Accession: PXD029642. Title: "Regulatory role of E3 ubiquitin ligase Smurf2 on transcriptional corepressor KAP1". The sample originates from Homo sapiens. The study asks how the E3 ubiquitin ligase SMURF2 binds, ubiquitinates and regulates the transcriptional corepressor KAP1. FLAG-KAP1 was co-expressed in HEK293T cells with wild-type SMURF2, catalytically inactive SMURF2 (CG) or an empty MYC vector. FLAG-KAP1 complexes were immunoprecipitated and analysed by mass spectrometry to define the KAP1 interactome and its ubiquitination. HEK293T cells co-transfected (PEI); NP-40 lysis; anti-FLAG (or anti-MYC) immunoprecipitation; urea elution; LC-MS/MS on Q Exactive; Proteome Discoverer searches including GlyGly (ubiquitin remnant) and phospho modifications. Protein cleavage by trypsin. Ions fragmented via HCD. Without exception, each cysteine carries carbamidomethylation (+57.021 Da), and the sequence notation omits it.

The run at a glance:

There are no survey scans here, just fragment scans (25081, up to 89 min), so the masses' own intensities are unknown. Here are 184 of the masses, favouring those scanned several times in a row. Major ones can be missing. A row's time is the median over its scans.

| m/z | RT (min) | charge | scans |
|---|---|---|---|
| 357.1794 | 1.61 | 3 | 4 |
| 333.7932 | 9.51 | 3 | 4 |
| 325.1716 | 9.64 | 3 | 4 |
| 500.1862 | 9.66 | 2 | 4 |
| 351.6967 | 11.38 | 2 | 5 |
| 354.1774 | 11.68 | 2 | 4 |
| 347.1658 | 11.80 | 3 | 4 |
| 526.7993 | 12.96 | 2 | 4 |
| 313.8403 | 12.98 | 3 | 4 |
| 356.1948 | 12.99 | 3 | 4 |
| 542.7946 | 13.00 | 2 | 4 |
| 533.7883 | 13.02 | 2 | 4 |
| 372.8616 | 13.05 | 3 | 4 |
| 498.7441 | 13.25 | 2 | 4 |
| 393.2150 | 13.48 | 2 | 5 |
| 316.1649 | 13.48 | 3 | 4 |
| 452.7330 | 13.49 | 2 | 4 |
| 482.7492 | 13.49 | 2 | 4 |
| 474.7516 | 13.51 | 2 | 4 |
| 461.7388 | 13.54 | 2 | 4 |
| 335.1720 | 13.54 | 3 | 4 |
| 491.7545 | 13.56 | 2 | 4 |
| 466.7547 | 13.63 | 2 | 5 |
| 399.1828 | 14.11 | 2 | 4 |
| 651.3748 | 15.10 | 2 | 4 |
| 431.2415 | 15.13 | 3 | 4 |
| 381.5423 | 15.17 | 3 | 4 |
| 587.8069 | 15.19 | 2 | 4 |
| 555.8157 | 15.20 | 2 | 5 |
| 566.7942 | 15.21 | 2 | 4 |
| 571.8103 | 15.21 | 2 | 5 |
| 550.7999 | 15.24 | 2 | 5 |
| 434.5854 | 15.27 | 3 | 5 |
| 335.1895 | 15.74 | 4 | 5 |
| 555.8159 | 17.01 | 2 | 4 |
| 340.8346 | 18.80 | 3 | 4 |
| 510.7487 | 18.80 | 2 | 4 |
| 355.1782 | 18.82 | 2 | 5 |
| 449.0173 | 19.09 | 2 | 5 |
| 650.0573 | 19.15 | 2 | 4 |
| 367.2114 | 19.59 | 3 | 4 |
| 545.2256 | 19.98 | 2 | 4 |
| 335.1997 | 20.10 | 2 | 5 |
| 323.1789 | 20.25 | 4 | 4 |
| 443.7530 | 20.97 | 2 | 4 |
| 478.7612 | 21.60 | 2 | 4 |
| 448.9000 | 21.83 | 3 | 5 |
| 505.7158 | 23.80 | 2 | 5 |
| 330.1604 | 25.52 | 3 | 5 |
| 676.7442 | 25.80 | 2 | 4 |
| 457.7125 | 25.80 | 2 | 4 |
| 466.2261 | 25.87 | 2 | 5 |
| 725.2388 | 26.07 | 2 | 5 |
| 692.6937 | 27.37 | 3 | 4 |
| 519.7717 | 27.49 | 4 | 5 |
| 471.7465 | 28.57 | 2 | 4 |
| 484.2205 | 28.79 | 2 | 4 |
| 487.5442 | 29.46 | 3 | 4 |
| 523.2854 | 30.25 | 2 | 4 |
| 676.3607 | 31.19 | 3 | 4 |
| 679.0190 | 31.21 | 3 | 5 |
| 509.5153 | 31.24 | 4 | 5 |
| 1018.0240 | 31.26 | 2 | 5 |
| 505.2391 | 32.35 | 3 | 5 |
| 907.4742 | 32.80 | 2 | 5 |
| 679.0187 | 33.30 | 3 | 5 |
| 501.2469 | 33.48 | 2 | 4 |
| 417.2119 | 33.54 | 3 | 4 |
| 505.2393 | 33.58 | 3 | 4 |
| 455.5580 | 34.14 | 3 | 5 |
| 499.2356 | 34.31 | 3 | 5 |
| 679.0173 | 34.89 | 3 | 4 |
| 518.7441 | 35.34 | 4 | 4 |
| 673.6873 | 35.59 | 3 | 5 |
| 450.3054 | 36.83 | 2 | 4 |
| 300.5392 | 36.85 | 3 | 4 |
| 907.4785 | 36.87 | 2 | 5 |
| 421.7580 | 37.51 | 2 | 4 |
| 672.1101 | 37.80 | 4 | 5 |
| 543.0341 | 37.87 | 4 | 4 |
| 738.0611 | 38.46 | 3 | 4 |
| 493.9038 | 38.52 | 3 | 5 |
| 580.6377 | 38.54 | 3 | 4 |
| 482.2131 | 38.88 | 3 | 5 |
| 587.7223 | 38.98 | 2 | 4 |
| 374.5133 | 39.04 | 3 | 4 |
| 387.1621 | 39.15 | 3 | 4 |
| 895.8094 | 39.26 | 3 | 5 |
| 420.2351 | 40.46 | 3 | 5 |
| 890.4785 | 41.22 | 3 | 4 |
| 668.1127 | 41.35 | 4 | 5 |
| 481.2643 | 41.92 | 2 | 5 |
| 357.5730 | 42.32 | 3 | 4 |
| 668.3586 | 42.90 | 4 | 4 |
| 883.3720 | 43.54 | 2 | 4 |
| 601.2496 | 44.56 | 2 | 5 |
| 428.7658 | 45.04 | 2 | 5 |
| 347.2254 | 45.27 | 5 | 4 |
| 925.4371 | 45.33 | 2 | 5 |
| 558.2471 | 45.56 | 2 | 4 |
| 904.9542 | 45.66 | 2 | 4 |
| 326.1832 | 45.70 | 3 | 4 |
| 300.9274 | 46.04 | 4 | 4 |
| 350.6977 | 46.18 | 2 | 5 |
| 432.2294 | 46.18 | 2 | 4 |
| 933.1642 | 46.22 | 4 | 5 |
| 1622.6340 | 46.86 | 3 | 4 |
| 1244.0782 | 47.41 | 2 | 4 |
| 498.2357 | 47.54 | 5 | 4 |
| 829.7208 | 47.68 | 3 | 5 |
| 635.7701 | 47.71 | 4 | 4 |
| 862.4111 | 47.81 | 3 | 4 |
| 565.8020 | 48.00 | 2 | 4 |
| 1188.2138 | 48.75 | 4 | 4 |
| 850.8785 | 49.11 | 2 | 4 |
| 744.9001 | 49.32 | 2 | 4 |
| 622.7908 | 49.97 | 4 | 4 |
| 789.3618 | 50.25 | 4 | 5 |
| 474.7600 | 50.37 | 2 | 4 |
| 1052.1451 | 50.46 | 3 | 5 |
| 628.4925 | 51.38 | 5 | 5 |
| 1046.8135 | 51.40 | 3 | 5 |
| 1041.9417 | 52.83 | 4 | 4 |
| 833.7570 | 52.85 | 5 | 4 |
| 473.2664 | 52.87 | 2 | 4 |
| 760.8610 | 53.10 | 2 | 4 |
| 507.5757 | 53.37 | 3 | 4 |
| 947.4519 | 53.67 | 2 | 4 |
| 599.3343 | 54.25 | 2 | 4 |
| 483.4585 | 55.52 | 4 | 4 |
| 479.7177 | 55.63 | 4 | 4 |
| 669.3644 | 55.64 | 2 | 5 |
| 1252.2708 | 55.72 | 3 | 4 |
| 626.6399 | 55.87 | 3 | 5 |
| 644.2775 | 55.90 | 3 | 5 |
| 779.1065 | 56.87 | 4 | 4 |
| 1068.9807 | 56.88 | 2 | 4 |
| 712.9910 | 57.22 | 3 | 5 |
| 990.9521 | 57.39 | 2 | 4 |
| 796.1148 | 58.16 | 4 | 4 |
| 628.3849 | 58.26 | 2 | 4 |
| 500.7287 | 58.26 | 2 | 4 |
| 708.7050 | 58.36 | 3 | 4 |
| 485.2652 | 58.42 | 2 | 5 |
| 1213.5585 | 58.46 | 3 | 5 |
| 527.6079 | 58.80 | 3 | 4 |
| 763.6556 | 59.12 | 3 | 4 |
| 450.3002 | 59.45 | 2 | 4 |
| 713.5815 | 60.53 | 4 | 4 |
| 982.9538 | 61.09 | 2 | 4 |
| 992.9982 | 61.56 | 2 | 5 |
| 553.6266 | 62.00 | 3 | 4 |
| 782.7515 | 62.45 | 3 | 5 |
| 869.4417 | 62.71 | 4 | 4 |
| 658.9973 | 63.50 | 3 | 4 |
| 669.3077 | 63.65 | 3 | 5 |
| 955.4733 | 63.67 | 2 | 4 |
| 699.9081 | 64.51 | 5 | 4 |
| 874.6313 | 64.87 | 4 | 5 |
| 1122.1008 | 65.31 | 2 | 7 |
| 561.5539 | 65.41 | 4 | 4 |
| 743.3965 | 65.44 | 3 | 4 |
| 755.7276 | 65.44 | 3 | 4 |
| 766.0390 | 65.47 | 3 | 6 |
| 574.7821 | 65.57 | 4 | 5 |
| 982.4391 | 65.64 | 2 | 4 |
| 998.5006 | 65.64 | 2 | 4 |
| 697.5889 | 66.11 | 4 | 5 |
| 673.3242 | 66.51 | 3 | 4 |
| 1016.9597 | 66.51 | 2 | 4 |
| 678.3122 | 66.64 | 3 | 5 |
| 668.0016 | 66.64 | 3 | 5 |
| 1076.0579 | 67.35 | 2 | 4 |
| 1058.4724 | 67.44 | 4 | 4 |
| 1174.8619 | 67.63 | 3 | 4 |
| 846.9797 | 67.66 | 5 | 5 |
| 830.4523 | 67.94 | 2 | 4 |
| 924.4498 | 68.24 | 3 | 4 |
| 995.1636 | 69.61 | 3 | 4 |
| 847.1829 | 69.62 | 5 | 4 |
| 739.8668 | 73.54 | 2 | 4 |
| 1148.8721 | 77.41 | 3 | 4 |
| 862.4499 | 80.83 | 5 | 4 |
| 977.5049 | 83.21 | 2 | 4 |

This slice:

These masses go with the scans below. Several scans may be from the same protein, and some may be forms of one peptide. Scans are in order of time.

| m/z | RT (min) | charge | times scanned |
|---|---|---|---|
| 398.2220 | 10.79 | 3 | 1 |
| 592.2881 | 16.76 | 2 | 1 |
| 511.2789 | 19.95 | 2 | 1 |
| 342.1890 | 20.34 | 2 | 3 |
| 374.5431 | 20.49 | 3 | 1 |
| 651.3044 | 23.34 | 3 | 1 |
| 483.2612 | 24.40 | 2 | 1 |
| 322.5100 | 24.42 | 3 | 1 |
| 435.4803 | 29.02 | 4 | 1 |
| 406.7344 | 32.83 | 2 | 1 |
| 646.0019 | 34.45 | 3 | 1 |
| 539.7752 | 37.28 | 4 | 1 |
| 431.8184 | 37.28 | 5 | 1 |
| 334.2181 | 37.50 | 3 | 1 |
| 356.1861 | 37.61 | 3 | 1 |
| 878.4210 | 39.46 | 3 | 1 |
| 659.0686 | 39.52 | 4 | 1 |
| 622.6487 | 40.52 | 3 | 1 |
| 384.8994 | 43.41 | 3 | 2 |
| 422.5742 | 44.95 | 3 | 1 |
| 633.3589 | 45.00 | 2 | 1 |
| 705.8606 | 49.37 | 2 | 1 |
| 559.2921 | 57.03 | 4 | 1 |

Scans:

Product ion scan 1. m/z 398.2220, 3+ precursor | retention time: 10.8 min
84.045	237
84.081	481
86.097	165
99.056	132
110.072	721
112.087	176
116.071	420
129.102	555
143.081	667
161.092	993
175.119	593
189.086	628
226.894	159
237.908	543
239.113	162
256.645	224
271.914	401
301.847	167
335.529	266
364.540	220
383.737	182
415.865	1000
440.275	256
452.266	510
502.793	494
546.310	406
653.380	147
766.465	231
First choice: TSTHLNVHKR
Estimated confidence: confident
Protein: Zinc finger protein 333 (ZNF333, Q96JL9)
Fragment ions: 175.119 = y1, 440.275 = y3, 653.380 = y5, 766.465 = y6, 383.737 = y6^2, 452.266 = y7^2, 301.847 = y7^3, 502.793 = y8^2, 335.529 = y8^3, 546.310 = y9^2, 364.540 = y9^3, 189.086 = b2, 161.092 = a2, 239.113 = internal TH, 84.081 = immonium K-NH3, 86.097 = immonium L/I, 110.072 = immonium H, 112.087 = immonium R-NH3

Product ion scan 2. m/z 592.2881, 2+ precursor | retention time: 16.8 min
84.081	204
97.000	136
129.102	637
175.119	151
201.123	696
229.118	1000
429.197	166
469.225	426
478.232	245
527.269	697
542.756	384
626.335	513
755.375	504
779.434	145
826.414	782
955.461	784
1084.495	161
First choice: VEEAEVSHQR
Estimated confidence: confident
Protein: Zinc finger protein 175 (ZNF175, Q9Y473)
Fragment ions: 175.119 = y1, 527.269 = y4, 626.335 = y5, 755.375 = y6, 826.414 = y7, 955.461 = y8, 478.232 = y8^2, 1084.495 = y9, 542.756 = y9^2, 229.118 = b2, 429.197 = b4, 469.225 = y8-H2O^2, 201.123 = a2

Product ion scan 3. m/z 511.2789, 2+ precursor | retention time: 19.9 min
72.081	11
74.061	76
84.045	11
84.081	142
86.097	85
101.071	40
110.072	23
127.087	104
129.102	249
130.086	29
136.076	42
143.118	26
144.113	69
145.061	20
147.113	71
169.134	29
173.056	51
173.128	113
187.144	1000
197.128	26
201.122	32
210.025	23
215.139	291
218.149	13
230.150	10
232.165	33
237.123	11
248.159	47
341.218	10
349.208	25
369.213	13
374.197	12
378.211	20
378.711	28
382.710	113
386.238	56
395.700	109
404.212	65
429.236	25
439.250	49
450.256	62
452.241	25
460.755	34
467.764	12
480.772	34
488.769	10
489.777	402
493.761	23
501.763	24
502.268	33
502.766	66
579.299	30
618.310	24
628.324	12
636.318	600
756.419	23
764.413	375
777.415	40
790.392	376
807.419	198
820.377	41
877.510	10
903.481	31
First choice: TLK(+43.01)GETTTK
Estimated confidence: probable
Protein: Immunoglobulin G-binding protein G (spg, P06654, Streptococcus sp.), a common contaminant
Fragment ions: 147.113 = y1, 248.159 = y2, 349.208 = y3, 450.256 = y4, 579.299 = y5, 636.318 = y6, 807.419 = y7, 404.212 = y7^2, 460.755 = y8^2, 215.139 = b2, 386.238 = b3, 129.102 = y1-H2O, 130.086 = y1-NH3, 230.150 = y2-H2O, 618.310 = y6-H2O, 790.392 = y7-NH3, 395.700 = y7-NH3^2, 903.481 = y8-NH3, 452.241 = y8-NH3^2, 197.128 = b2-H2O, 369.213 = b3-NH3, 74.061 = a1, 187.144 = a2, 502.766 = precursor-NH3^2, 84.045 = immonium E-H2O, 84.081 = immonium K-NH3, 86.097 = immonium L/I

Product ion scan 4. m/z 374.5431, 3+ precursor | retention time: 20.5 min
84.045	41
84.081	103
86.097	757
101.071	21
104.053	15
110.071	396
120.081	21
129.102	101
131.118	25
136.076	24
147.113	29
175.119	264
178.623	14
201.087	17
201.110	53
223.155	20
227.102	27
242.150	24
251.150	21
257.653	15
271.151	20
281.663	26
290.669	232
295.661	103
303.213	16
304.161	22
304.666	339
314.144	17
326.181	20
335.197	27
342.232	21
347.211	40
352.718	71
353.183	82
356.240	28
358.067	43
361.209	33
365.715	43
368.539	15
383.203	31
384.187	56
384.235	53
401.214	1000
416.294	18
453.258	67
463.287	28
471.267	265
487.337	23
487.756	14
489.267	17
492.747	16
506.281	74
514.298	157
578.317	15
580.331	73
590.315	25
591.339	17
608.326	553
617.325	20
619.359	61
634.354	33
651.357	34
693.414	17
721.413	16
First choice: RNISHIPER
Estimated confidence: confident
Protein: Zinc finger protein 627 (ZNF627, Q7L945)
Fragment ions: 175.119 = y1, 304.161 = y2, 401.214 = y3, 201.110 = y3^2, 514.298 = y4, 257.653 = y4^2, 651.357 = y5, 326.181 = y5^2, 271.151 = b2, 384.235 = b3, 471.267 = b4, 608.326 = b5, 304.666 = b5^2, 721.413 = b6, 361.209 = b6^2, 383.203 = y3-H2O, 384.187 = y3-NH3, 453.258 = b4-H2O, 590.315 = b5-H2O, 295.661 = b5-H2O^2, 356.240 = a3, 580.331 = a5, 693.414 = a6, 368.539 = precursor-H2O^3, 223.155 = internal HI-CO, 227.102 = internal PE, 251.150 = internal HI, 84.045 = immonium E-H2O, 86.097 = immonium L/I, 110.071 = immonium H

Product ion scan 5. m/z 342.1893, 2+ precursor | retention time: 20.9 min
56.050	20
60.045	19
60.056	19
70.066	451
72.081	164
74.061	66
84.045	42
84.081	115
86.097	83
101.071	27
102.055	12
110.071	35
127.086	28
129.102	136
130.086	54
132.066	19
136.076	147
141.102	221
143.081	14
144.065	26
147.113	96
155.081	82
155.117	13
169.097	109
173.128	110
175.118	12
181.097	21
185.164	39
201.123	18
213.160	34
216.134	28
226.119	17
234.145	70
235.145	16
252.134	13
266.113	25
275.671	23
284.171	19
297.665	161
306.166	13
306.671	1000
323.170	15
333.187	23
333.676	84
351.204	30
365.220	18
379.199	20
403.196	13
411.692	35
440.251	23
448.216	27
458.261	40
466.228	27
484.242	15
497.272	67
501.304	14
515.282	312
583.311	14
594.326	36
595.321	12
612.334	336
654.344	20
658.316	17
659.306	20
First choice: APSPPSK
Estimated confidence: likely
Protein: Cordon-bleu protein-like 1 (COBLL1, Q53SF7), if the peptide is right
Fragment ions: 147.113 = y1, 234.145 = y2, 515.282 = y5, 612.334 = y6, 306.671 = y6^2, 169.097 = b2, 129.102 = y1-H2O, 130.086 = y1-NH3, 216.134 = y2-H2O, 497.272 = y5-H2O, 594.326 = y6-H2O, 297.665 = y6-H2O^2, 141.102 = a2, 333.187 = precursor-H2O^2, 333.676 = precursor-NH3^2, 379.199 = internal PSPP, 466.228 = internal PSPPS, 60.045 = immonium S, 70.066 = immonium P, 84.081 = immonium K-NH3

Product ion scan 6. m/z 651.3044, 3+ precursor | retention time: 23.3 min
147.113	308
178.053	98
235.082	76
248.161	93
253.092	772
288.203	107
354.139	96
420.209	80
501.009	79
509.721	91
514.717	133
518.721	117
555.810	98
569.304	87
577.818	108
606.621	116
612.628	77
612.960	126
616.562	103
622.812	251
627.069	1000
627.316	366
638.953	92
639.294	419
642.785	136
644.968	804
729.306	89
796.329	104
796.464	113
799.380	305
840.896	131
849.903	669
First choice: DHTGREPNEYQEYGKK isolated at M+1
Estimated confidence: probable
Protein: Zinc finger protein 627 (ZNF627, Q7L945)
Fragment ions: 147.113 = y1, 799.380 = y13^2, 849.903 = y14^2, 612.628 = y15^3, 253.092 = b2, 354.139 = b3, 518.721 = b9^2, 840.896 = y14-H2O^2, 235.082 = b2-H2O, 509.721 = b9-H2O^2, 644.968 = precursor-H2O^3, 612.960 = y15^3 iso1

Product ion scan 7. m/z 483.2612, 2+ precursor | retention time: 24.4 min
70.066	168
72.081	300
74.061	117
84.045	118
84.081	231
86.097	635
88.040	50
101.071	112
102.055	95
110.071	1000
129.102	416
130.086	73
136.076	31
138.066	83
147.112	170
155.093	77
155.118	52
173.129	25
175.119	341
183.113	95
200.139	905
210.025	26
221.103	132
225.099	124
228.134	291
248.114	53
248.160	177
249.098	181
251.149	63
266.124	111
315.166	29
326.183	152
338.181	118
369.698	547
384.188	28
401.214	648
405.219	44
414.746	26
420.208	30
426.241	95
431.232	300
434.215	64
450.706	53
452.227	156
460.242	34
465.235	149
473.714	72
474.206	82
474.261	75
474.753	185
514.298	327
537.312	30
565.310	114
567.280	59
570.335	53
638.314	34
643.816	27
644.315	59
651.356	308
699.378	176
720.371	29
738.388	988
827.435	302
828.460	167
Relative to scan 4, the neutral mass is about 156.10 Da lighter. The peaks in common include scan 4's y1, y3, y4, y5 and y5^2. Shifted by that mass: that scan's b3 to 228.134 (b2 here), b4 to 315.166 (b3 here), b5 to 452.227 (b4 here), b6 to 565.310 (b5 here).
First choice: NISHIPER
Estimated confidence: confident
Protein: Zinc finger protein 627 (ZNF627, Q7L945)
Fragment ions: 175.119 = y1, 401.214 = y3, 514.298 = y4, 651.356 = y5, 326.183 = y5^2, 738.388 = y6, 369.698 = y6^2, 426.241 = y7^2, 228.134 = b2, 315.166 = b3, 452.227 = b4, 565.310 = b5, 384.188 = y3-NH3, 434.215 = b4-H2O, 200.139 = a2, 537.312 = a5, 474.261 = precursor-H2O^2, 474.753 = precursor-NH3^2, 225.099 = internal SH, 251.149 = internal HI, 338.181 = internal ISH, 70.066 = immonium P, 84.045 = immonium E-H2O, 86.097 = immonium L/I, 102.055 = immonium E, 110.071 = immonium H

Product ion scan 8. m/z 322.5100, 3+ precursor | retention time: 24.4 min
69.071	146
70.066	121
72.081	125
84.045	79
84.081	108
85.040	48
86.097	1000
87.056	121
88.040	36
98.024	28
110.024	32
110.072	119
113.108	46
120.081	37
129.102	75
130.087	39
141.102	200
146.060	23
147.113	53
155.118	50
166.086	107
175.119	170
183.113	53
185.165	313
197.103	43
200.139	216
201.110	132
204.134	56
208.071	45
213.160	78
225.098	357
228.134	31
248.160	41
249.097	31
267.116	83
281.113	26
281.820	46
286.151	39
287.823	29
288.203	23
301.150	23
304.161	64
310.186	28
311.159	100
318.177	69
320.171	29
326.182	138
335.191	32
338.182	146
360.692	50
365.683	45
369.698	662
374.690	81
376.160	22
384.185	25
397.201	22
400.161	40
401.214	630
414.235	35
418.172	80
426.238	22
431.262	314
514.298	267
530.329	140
The same neutral mass as scan 7, in a different charge state and at about the same time. The peaks in common include scan 7's b2, y1, y3, y4, y5^2, y6^2 and y7^2.
First choice: NISHIPER
Estimated confidence: confident
Protein: Zinc finger protein 627 (ZNF627, Q7L945)
Fragment ions: 175.119 = y1, 304.161 = y2, 401.214 = y3, 201.110 = y3^2, 514.298 = y4, 326.182 = y5^2, 369.698 = y6^2, 426.238 = y7^2, 228.134 = b2, 286.151 = y2-H2O, 384.185 = y3-NH3, 360.692 = y6-H2O^2, 87.056 = a1, 200.139 = a2, 197.103 = internal SH-CO, 225.098 = internal SH, 320.171 = internal ISH-H2O, 338.182 = internal ISH, 70.066 = immonium P, 84.045 = immonium E-H2O, 86.097 = immonium L/I, 110.072 = immonium H

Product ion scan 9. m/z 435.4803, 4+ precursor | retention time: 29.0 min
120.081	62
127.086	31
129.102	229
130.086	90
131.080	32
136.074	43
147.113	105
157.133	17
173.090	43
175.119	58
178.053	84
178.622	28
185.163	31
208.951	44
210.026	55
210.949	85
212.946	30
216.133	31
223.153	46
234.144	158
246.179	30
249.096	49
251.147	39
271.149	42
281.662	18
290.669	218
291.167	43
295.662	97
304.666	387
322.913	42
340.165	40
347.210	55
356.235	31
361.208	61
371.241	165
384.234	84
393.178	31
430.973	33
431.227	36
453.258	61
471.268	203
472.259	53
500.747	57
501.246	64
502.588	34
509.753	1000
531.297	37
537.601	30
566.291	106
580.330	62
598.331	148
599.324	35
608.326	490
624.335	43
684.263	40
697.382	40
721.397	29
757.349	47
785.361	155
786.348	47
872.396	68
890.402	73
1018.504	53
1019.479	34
Compared with scan 4, this peptide measures about 617.28 Da heavier. The peaks in common include that scan's b2, b3, b4, b5, b5^2, b6 and b6^2. Moved by the same mass, divided by the ion's charge: scan 4's y3 to 1018.504 (y8 here), y3^2 to 509.753 (y8^2 here), y4^2 to 566.291 (y9^2 here).
First choice: RNISHIPERLCESK
Estimated confidence: confident
Protein: Zinc finger protein 627 (ZNF627, Q7L945)
Fragment ions: 147.113 = y1, 234.144 = y2, 1018.504 = y8, 509.753 = y8^2, 340.165 = y8^3, 566.291 = y9^2, 271.149 = b2, 384.234 = b3, 471.268 = b4, 608.326 = b5, 304.666 = b5^2, 721.397 = b6, 361.208 = b6^2, 502.588 = b12^3, 129.102 = y1-H2O, 130.086 = y1-NH3, 216.133 = y2-H2O, 173.090 = y3-H2O^2, 500.747 = y8-H2O^2, 501.246 = y8-NH3^2, 453.258 = b4-H2O, 295.662 = b5-H2O^2, 356.235 = a3, 580.330 = a5, 430.973 = precursor-H2O^4, 431.227 = precursor-NH3^4, 223.153 = internal HI-CO, 251.147 = internal HI, 785.361 = internal PERLCE

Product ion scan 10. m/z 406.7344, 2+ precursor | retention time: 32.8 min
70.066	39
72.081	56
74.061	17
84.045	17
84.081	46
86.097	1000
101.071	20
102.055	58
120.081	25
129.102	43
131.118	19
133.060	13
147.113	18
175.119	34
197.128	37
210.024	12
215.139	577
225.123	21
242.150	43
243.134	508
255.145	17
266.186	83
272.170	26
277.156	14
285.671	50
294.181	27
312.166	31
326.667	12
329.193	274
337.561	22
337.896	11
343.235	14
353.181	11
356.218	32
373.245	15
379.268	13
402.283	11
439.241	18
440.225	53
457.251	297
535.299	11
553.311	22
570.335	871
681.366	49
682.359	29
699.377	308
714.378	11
First choice: LELQGPR
Estimated confidence: confident
Protein: Nucleolin (NCL, P19338) (or a close relative)
Fragment ions: 175.119 = y1, 272.170 = y2, 329.193 = y3, 457.251 = y4, 570.335 = y5, 285.671 = y5^2, 699.377 = y6, 243.134 = b2, 356.218 = b3, 255.145 = y2-NH3, 312.166 = y3-NH3, 439.241 = y4-H2O, 440.225 = y4-NH3, 553.311 = y5-NH3, 277.156 = y5-NH3^2, 681.366 = y6-H2O, 225.123 = b2-H2O, 215.139 = a2, 242.150 = internal LQ, 70.066 = immonium P, 84.045 = immonium E-H2O, 86.097 = immonium L/I, 101.071 = immonium Q, 102.055 = immonium E

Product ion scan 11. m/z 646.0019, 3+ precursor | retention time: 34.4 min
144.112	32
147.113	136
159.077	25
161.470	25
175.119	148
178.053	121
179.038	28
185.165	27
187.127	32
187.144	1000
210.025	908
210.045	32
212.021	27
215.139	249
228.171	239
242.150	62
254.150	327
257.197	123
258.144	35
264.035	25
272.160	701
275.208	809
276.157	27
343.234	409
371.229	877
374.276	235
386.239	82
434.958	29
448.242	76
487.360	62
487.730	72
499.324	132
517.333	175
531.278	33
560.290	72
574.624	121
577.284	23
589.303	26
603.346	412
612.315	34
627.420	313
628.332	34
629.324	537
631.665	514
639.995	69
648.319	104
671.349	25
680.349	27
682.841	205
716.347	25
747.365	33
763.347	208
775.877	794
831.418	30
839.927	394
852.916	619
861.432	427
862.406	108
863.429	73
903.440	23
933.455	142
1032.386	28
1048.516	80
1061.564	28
Against scan 3, the neutral mass is about 914.44 Da heavier. Shared peaks include that scan's b2, b3 and y1. Moved by the same mass, divided by the ion's charge: that scan's y7^2 to 861.432 (y16^2 here).
First choice: TLK(+43.01)GETTTKAVDAETAEK
Estimated confidence: probable
Protein: Immunoglobulin G-binding protein G (spg, P06654, Streptococcus sp.), a common contaminant
Fragment ions: 147.113 = y1, 276.157 = y2, 448.242 = y4, 577.284 = y5, 648.319 = y6, 763.347 = y7, 862.406 = y8, 933.455 = y9, 1061.564 = y10, 531.278 = y10^2, 682.841 = y13^2, 747.365 = y14^2, 775.877 = y15^2, 861.432 = y16^2, 574.624 = y16^3, 612.315 = y17^3, 215.139 = b2, 386.239 = b3, 680.349 = b13^2, 258.144 = y2-H2O, 852.916 = y16-NH3^2, 671.349 = b13-H2O^2, 187.144 = a2, 639.995 = precursor-H2O^3

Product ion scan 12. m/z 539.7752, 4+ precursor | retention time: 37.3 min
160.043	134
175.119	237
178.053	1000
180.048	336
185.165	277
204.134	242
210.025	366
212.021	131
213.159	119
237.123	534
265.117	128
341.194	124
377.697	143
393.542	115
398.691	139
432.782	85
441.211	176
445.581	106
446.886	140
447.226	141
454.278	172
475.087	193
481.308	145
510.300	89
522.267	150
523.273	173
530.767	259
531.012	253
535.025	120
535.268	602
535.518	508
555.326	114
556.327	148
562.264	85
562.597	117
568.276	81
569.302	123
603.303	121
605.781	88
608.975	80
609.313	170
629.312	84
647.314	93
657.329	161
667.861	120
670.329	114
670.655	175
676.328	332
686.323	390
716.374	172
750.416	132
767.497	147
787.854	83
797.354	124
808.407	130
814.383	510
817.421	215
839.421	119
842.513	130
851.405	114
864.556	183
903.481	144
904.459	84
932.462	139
First choice: KSDFPLRQNHDTFDLHGK isolated at M+1
Estimated confidence: confident
Protein: Zinc finger protein 613 (ZNF613, Q6PF04)
Fragment ions: 204.134 = y2, 341.194 = y3, 454.278 = y4, 569.302 = y5, 716.374 = y6, 817.421 = y7, 839.421 = y14^2, 608.975 = y15^3, 647.314 = y16^3, 676.328 = y17^3, 446.886 = b11^3, 851.405 = b14^2, 670.329 = b17^3, 904.459 = y15-NH3^2, 603.303 = b10-H2O^2, 535.025 = precursor-H2O^4, 535.268 = precursor-NH3^4, 535.518 = precursor-NH3^4 iso1, 609.313 = y15^3 iso1

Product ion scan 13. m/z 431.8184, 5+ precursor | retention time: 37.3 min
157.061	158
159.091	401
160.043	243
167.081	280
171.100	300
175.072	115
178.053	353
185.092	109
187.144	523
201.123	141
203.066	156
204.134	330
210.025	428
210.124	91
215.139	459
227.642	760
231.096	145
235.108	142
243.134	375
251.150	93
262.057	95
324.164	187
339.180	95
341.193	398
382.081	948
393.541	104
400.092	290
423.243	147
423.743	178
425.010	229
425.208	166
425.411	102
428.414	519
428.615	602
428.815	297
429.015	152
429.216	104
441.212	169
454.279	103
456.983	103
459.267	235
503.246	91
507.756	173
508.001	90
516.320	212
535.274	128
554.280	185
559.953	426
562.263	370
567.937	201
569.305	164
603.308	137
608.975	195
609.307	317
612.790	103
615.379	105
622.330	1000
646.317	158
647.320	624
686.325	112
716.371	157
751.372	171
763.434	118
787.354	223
First choice: KSDFPLRQNHDTFDLHGK
Estimated confidence: probable
Protein: Zinc finger protein 613 (ZNF613, Q6PF04)
Fragment ions: 204.134 = y2, 341.193 = y3, 171.100 = y3^2, 454.279 = y4, 227.642 = y4^2, 569.305 = y5, 716.371 = y6, 559.953 = y14^3, 608.975 = y15^3, 647.320 = y16^3, 567.937 = b14^3, 324.164 = y3-NH3, 535.274 = b9-NH3^2, 603.308 = b10-H2O^2, 428.414 = precursor-NH3^5, 428.615 = precursor-NH3^5 iso1, 428.815 = precursor-NH3^5 iso2, 429.015 = precursor-NH3^5 iso3, 609.307 = y15^3 iso1

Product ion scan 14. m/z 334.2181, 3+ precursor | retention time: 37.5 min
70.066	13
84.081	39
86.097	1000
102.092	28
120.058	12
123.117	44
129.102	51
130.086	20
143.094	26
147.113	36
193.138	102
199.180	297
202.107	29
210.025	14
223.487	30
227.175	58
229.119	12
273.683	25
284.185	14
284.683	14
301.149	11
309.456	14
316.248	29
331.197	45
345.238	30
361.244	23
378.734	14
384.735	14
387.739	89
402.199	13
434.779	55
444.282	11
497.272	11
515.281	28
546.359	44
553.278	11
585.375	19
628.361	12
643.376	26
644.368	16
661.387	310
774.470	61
First choice: LILN(+0.98)GKTLK
Estimated confidence: confident
Protein: Immunoglobulin G-binding protein G (spg, P06654, Streptococcus sp.), a common contaminant
Fragment ions: 147.113 = y1, 361.244 = y3, 546.359 = y5, 273.683 = y5^2, 661.387 = y6, 331.197 = y6^2, 774.470 = y7, 387.739 = y7^2, 444.282 = y8^2, 227.175 = b2, 129.102 = y1-H2O, 130.086 = y1-NH3, 643.376 = y6-H2O, 378.734 = y7-H2O^2, 199.180 = a2, 229.119 = internal LN(+0.98), 301.149 = internal N(+0.98)GK, 402.199 = internal N(+0.98)GKT, 84.081 = immonium K-NH3, 86.097 = immonium L/I

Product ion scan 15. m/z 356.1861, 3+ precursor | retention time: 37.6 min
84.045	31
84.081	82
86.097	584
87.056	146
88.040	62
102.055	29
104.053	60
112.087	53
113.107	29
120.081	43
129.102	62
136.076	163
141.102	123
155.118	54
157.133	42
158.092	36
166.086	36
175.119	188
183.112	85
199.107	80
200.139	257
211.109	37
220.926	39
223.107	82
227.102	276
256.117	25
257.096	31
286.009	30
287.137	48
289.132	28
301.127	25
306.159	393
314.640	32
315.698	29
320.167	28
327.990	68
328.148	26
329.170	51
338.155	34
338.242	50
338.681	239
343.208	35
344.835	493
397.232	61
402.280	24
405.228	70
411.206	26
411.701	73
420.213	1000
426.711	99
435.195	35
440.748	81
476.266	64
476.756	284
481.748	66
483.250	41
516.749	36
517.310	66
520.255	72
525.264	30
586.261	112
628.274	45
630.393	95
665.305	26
First choice: NLYRDVMR
Estimated confidence: possible
Other possibilities: NIYRDVMR [possible]
Protein: Zinc finger protein 627 (ZNF627, Q7L945) (or a close relative)
Fragment ions under the best match: 175.119 = y1, 306.159 = y2, 405.228 = y3, 520.255 = y4, 338.681 = y5^2, 420.213 = y6^2, 476.756 = y7^2, 158.092 = y1-NH3, 289.132 = y2-NH3, 411.206 = y6-H2O^2, 411.701 = y6-NH3^2, 211.109 = b2-NH3, 87.056 = a1, 200.139 = a2, 435.195 = internal YRD, 86.097 = immonium L/I, 88.040 = immonium D, 104.053 = immonium M, 112.087 = immonium R-NH3, 136.076 = immonium Y

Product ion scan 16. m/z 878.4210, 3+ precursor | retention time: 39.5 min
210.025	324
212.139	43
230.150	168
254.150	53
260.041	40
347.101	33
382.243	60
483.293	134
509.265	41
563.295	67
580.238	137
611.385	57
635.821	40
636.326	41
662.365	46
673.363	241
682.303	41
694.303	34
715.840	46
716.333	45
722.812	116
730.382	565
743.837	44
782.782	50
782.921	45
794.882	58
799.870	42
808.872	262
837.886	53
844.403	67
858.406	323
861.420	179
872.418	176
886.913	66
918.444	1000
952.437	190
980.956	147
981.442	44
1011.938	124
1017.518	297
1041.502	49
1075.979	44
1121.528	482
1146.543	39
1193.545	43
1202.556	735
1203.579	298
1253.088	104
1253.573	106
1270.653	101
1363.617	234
First choice: KTPGVKPCESSVCGEVGMGPSSLNR
Estimated confidence: confident
Protein: Zinc finger protein 627 (ZNF627, Q7L945)
Fragment ions: 673.363 = y6, 730.382 = y7, 861.420 = y8, 918.444 = y9, 1017.518 = y10, 509.265 = y10^2, 1146.543 = y11, 1203.579 = y12, 1363.617 = y13, 682.303 = y13^2, 1011.938 = y19^2, 1075.979 = y20^2, 1202.556 = y23^2, 1253.088 = y24^2, 230.150 = b2, 483.293 = b5, 611.385 = b6, 1270.653 = b12, 635.821 = b12^2, 715.840 = b13^2, 808.872 = b15^2, 858.406 = b16^2, 886.913 = b17^2, 952.437 = b18^2, 980.956 = b19^2, 844.403 = y8-NH3, 1193.545 = y23-H2O^2, 212.139 = b2-H2O, 799.870 = b15-H2O^2, 872.418 = precursor-H2O^3, 254.150 = internal PGV, 347.101 = internal CGE, 382.243 = internal PGVK, 636.326 = b12^2 iso1

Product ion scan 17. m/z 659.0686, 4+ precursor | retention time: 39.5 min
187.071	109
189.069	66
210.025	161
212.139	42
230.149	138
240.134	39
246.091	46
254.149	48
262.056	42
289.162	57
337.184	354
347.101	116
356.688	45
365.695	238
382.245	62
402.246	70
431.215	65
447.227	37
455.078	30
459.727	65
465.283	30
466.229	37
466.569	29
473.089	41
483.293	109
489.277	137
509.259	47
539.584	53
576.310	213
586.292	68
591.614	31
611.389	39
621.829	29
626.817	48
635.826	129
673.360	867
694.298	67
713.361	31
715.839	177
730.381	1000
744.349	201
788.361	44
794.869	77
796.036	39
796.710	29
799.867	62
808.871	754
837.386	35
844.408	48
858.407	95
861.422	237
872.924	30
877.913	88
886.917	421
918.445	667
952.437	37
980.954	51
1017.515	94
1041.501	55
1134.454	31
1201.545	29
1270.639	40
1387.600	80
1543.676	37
The same neutral mass as scan 16, in a different charge state and at about the same time. Recurring here: that scan's b18^2, b19^2, y6, y7, y8, y9, y10 and y10^2.
First choice: KTPGVKPCESSVCGEVGMGPSSLNR
Estimated confidence: confident
Protein: Zinc finger protein 627 (ZNF627, Q7L945)
Fragment ions: 289.162 = y2, 402.246 = y3, 489.277 = y4, 576.310 = y5, 673.360 = y6, 337.184 = y6^2, 730.381 = y7, 365.695 = y7^2, 861.422 = y8, 431.215 = y8^2, 918.445 = y9, 459.727 = y9^2, 1017.515 = y10, 509.259 = y10^2, 230.149 = b2, 483.293 = b5, 611.389 = b6, 586.292 = b11^2, 1270.639 = b12, 635.826 = b12^2, 715.839 = b13^2, 744.349 = b14^2, 808.871 = b15^2, 539.584 = b15^3, 858.407 = b16^2, 886.917 = b17^2, 591.614 = b17^3, 952.437 = b18^2, 980.954 = b19^2, 713.361 = y7-NH3, 356.688 = y7-H2O^2, 212.139 = b2-H2O, 465.283 = b5-H2O, 626.817 = b12-H2O^2, 799.867 = b15-H2O^2, 877.913 = b17-H2O^2, 187.071 = internal GE, 189.069 = internal GM, 246.091 = internal GMG, 254.149 = internal PGV, 347.101 = internal CGE, 382.245 = internal PGVK

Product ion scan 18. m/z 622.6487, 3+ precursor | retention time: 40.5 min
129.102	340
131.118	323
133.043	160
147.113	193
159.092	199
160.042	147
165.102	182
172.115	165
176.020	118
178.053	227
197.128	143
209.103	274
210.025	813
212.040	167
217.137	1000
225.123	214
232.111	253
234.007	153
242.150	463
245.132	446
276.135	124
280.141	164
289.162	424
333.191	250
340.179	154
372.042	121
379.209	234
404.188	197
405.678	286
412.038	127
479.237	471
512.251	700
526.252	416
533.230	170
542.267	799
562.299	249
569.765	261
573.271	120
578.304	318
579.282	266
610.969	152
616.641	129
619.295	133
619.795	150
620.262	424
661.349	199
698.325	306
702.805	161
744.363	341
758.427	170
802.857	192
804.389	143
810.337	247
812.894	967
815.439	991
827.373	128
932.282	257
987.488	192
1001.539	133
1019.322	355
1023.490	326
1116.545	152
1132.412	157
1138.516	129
First choice: IQHGWKEGN(+0.98)GPVTQWK
Estimated confidence: confident
Protein: Spindlin-1 (SPIN1, Q9Y657)
Fragment ions: 147.113 = y1, 333.191 = y2, 562.299 = y4, 815.439 = y7, 987.488 = y9, 744.363 = y13^2, 812.894 = y14^2, 542.267 = y14^3, 242.150 = b2, 379.209 = b3, 526.252 = b9^2, 129.102 = y1-H2O, 804.389 = y14-NH3^2, 225.123 = b2-NH3, 616.641 = precursor-H2O^3, 159.092 = immonium W

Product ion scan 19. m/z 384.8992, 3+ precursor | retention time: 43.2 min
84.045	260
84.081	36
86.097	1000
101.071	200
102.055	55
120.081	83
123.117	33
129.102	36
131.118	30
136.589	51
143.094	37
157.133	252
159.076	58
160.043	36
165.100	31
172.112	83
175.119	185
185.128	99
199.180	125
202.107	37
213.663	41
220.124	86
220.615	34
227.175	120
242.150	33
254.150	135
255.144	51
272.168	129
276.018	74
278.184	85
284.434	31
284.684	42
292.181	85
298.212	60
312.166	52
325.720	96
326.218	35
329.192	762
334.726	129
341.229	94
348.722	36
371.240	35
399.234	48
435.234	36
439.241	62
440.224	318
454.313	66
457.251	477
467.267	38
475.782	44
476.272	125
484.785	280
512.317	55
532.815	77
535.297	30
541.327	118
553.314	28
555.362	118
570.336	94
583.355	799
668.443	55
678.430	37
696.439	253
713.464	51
Compared with scan 10, the neutral mass is about 340.22 Da heavier. Shared peaks include that scan's y1, y2, y3, y4 and y5. Moved by the same mass: that scan's b2 to 583.355 (b5 here), b3 to 696.439 (b6 here).
First choice: AIRLELQGPR
Estimated confidence: confident
Protein: Nucleolin (NCL, P19338)
Fragment ions: 175.119 = y1, 272.168 = y2, 136.589 = y2^2, 329.192 = y3, 165.100 = y3^2, 457.251 = y4, 570.336 = y5, 484.785 = y8^2, 541.327 = y9^2, 185.128 = b2, 341.229 = b3, 454.313 = b4, 583.355 = b5, 292.181 = b5^2, 696.439 = b6, 348.722 = b6^2, 255.144 = y2-NH3, 312.166 = y3-NH3, 439.241 = y4-H2O, 440.224 = y4-NH3, 220.615 = y4-NH3^2, 553.314 = y5-NH3, 475.782 = y8-H2O^2, 476.272 = y8-NH3^2, 532.815 = y9-NH3^2, 678.430 = b6-H2O, 157.133 = a2, 555.362 = a5, 668.443 = a6, 242.150 = internal LQ, 399.234 = internal RLE, 512.317 = internal IRLE, 84.045 = immonium E-H2O, 86.097 = immonium L/I, 101.071 = immonium Q, 102.055 = immonium E

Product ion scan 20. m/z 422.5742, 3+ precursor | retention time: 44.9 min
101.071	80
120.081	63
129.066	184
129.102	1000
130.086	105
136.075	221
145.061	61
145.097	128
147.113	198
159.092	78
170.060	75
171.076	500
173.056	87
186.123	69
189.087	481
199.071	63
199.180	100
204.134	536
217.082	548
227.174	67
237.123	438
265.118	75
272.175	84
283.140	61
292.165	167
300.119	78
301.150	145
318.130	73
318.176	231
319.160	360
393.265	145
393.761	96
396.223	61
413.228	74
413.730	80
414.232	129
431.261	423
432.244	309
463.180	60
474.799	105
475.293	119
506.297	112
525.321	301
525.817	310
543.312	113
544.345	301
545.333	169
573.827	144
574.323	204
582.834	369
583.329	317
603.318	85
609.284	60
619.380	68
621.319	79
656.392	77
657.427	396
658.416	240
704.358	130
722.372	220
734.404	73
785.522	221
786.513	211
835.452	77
First choice: TDTYKLILNGK
Estimated confidence: confident
Protein: Immunoglobulin G-binding protein G (spg, P06654, Streptococcus sp.), a common contaminant
Fragment ions: 147.113 = y1, 204.134 = y2, 318.176 = y3, 431.261 = y4, 544.345 = y5, 657.427 = y6, 785.522 = y7, 393.265 = y7^2, 474.799 = y8^2, 525.321 = y9^2, 582.834 = y10^2, 217.082 = b2, 318.130 = b3, 609.284 = b5, 722.372 = b6, 835.452 = b7, 129.102 = y1-H2O, 130.086 = y1-NH3, 186.123 = y2-H2O, 301.150 = y3-NH3, 414.232 = y4-NH3, 573.827 = y10-H2O^2, 574.323 = y10-NH3^2, 199.071 = b2-H2O, 300.119 = b3-H2O, 463.180 = b4-H2O, 704.358 = b6-H2O, 189.087 = a2, 199.180 = internal LI-CO, 227.174 = internal LI, 237.123 = internal TY-CO, 265.118 = internal TY, 292.165 = internal YK, 506.297 = internal TYKL, 136.075 = immonium Y

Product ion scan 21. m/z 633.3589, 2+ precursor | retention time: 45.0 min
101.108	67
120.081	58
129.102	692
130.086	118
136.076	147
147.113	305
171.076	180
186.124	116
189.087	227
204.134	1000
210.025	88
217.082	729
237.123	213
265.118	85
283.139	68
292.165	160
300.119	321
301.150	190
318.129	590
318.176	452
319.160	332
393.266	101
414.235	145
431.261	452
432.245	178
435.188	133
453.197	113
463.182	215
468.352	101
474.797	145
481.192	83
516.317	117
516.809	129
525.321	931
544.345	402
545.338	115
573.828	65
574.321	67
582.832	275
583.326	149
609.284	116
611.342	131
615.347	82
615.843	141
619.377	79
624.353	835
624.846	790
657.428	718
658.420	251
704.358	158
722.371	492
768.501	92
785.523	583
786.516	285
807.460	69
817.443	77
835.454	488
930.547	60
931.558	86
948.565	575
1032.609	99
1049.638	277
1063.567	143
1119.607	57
The same neutral mass as scan 20, at another charge and at about the same time. Recurring here: that scan's y4, y5, y6, y7, y7^2, y8^2, y9^2 and y10^2.
First choice: TDTYKLILNGK
Estimated confidence: confident
Protein: Immunoglobulin G-binding protein G (spg, P06654, Streptococcus sp.), a common contaminant
Fragment ions: 147.113 = y1, 204.134 = y2, 318.176 = y3, 431.261 = y4, 544.345 = y5, 657.428 = y6, 785.523 = y7, 393.266 = y7^2, 474.797 = y8^2, 1049.638 = y9, 525.321 = y9^2, 582.832 = y10^2, 217.082 = b2, 318.129 = b3, 481.192 = b4, 609.284 = b5, 722.371 = b6, 835.454 = b7, 1119.607 = b10, 129.102 = y1-H2O, 130.086 = y1-NH3, 186.124 = y2-H2O, 301.150 = y3-NH3, 414.235 = y4-NH3, 768.501 = y7-NH3, 931.558 = y8-NH3, 1032.609 = y9-NH3, 516.317 = y9-H2O^2, 516.809 = y9-NH3^2, 573.828 = y10-H2O^2, 574.321 = y10-NH3^2, 300.119 = b3-H2O, 463.182 = b4-H2O, 704.358 = b6-H2O, 817.443 = b7-H2O, 189.087 = a2, 453.197 = a4, 807.460 = a7, 624.353 = precursor-H2O^2, 624.846 = precursor-NH3^2, 237.123 = internal TY-CO, 265.118 = internal TY, 292.165 = internal YK, 468.352 = internal KLIL, 101.108 = immonium K, 136.076 = immonium Y

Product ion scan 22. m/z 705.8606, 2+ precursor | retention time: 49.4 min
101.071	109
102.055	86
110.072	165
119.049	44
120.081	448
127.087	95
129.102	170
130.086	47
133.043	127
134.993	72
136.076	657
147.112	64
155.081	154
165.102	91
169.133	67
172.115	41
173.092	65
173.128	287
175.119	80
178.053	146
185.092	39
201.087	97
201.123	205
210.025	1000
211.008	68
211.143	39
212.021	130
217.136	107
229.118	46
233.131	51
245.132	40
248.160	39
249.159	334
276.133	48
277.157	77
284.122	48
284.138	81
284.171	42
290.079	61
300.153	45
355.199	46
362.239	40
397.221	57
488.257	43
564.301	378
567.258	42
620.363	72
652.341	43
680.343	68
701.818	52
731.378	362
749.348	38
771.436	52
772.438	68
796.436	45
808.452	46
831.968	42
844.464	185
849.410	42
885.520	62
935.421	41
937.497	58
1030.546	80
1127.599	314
First choice: GPEPWLGSVQGQR
Estimated confidence: confident
Protein: Zinc finger protein 862 (ZNF862, O60290)
Fragment ions: 175.119 = y1, 488.257 = y4, 731.378 = y7, 844.464 = y8, 1030.546 = y9, 1127.599 = y10, 564.301 = y10^2, 155.081 = b2, 284.122 = b3, 567.258 = b5, 680.343 = b6, 127.087 = a2, 397.221 = internal PWL, 101.071 = immonium Q, 102.055 = immonium E

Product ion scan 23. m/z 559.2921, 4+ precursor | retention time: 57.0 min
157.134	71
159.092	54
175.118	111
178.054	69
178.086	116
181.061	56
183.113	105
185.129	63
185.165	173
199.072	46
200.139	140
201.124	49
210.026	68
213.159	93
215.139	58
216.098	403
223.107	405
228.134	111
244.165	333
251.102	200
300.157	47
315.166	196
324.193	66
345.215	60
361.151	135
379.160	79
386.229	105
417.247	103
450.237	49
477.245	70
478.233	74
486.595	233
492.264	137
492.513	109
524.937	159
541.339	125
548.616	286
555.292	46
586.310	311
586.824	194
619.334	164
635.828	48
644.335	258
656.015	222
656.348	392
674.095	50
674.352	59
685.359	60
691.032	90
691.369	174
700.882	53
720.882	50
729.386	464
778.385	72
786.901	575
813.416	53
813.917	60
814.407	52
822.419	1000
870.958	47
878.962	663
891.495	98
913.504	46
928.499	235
First choice: unidentified

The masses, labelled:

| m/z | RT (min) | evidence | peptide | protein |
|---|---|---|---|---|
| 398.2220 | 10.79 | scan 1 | TSTHLNVHKR | ZNF333 |
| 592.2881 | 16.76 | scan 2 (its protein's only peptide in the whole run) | VEEAEVSHQR | ZNF175 (rests on one peptide) |
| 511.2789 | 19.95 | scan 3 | TLK(+43.01)GETTTK | spg of Streptococcus sp., a contaminant |
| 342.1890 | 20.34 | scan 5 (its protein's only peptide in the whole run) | APSPPSK (uncertain) | COBLL1, if the peptide is right (rests on one peptide) |
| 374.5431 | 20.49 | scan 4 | RNISHIPER | ZNF627 |
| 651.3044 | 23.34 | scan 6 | DHTGREPNEYQEYGKK isolated at M+1 | ZNF627 |
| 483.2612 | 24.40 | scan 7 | NISHIPER | ZNF627 |
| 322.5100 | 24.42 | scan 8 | NISHIPER | ZNF627 |
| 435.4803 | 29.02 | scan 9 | RNISHIPERLCESK | ZNF627 |
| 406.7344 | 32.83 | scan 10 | LELQGPR | NCL (or a close relative) |
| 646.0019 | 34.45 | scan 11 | TLK(+43.01)GETTTKAVDAETAEK | spg of Streptococcus sp., a contaminant |
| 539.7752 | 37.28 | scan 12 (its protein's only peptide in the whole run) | KSDFPLRQNHDTFDLHGK isolated at M+1 | ZNF613 (rests on one peptide) |
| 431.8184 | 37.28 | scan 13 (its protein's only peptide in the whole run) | KSDFPLRQNHDTFDLHGK | ZNF613 (rests on one peptide) |
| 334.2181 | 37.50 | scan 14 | LILN(+0.98)GKTLK | spg of Streptococcus sp., a contaminant |
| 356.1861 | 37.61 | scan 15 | NLYRDVMR (I or L uncertain) | ZNF627 (or a close relative) |
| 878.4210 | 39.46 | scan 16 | KTPGVKPCESSVCGEVGMGPSSLNR | ZNF627 |
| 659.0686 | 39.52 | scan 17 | KTPGVKPCESSVCGEVGMGPSSLNR | ZNF627 |
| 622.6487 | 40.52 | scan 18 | IQHGWKEGN(+0.98)GPVTQWK | SPIN1 |
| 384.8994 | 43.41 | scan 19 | AIRLELQGPR | NCL |
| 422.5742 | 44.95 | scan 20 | TDTYKLILNGK | spg of Streptococcus sp., a contaminant |
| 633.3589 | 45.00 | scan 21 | TDTYKLILNGK | spg of Streptococcus sp., a contaminant |
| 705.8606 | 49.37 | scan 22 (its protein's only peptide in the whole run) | GPEPWLGSVQGQR | ZNF862 (rests on one peptide) |
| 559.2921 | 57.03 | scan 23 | unknown | - |

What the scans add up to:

- Scans 3, 11, 14, 20 and 21: 4 peptides of Immunoglobulin G-binding protein G (spg, P06654, Streptococcus sp.), a common contaminant. These scans cover residues 226-239 and 307-324 of its 448 residues.
- Scans 4, 6, 7, 8, 9, 15, 16 and 17: 6 peptides of Zinc finger protein 627 (ZNF627, Q7L945). These scans cover residues 27-34, 61-74, 94-118 and 122-137 of its 461 residues. 1 of the peptides could also come from a close relative.
- Scans 10 and 19: 2 peptides of Nucleolin (NCL, P19338). These scans cover residues 552-561 of its 710 residues. 1 of the peptides could also come from a close relative.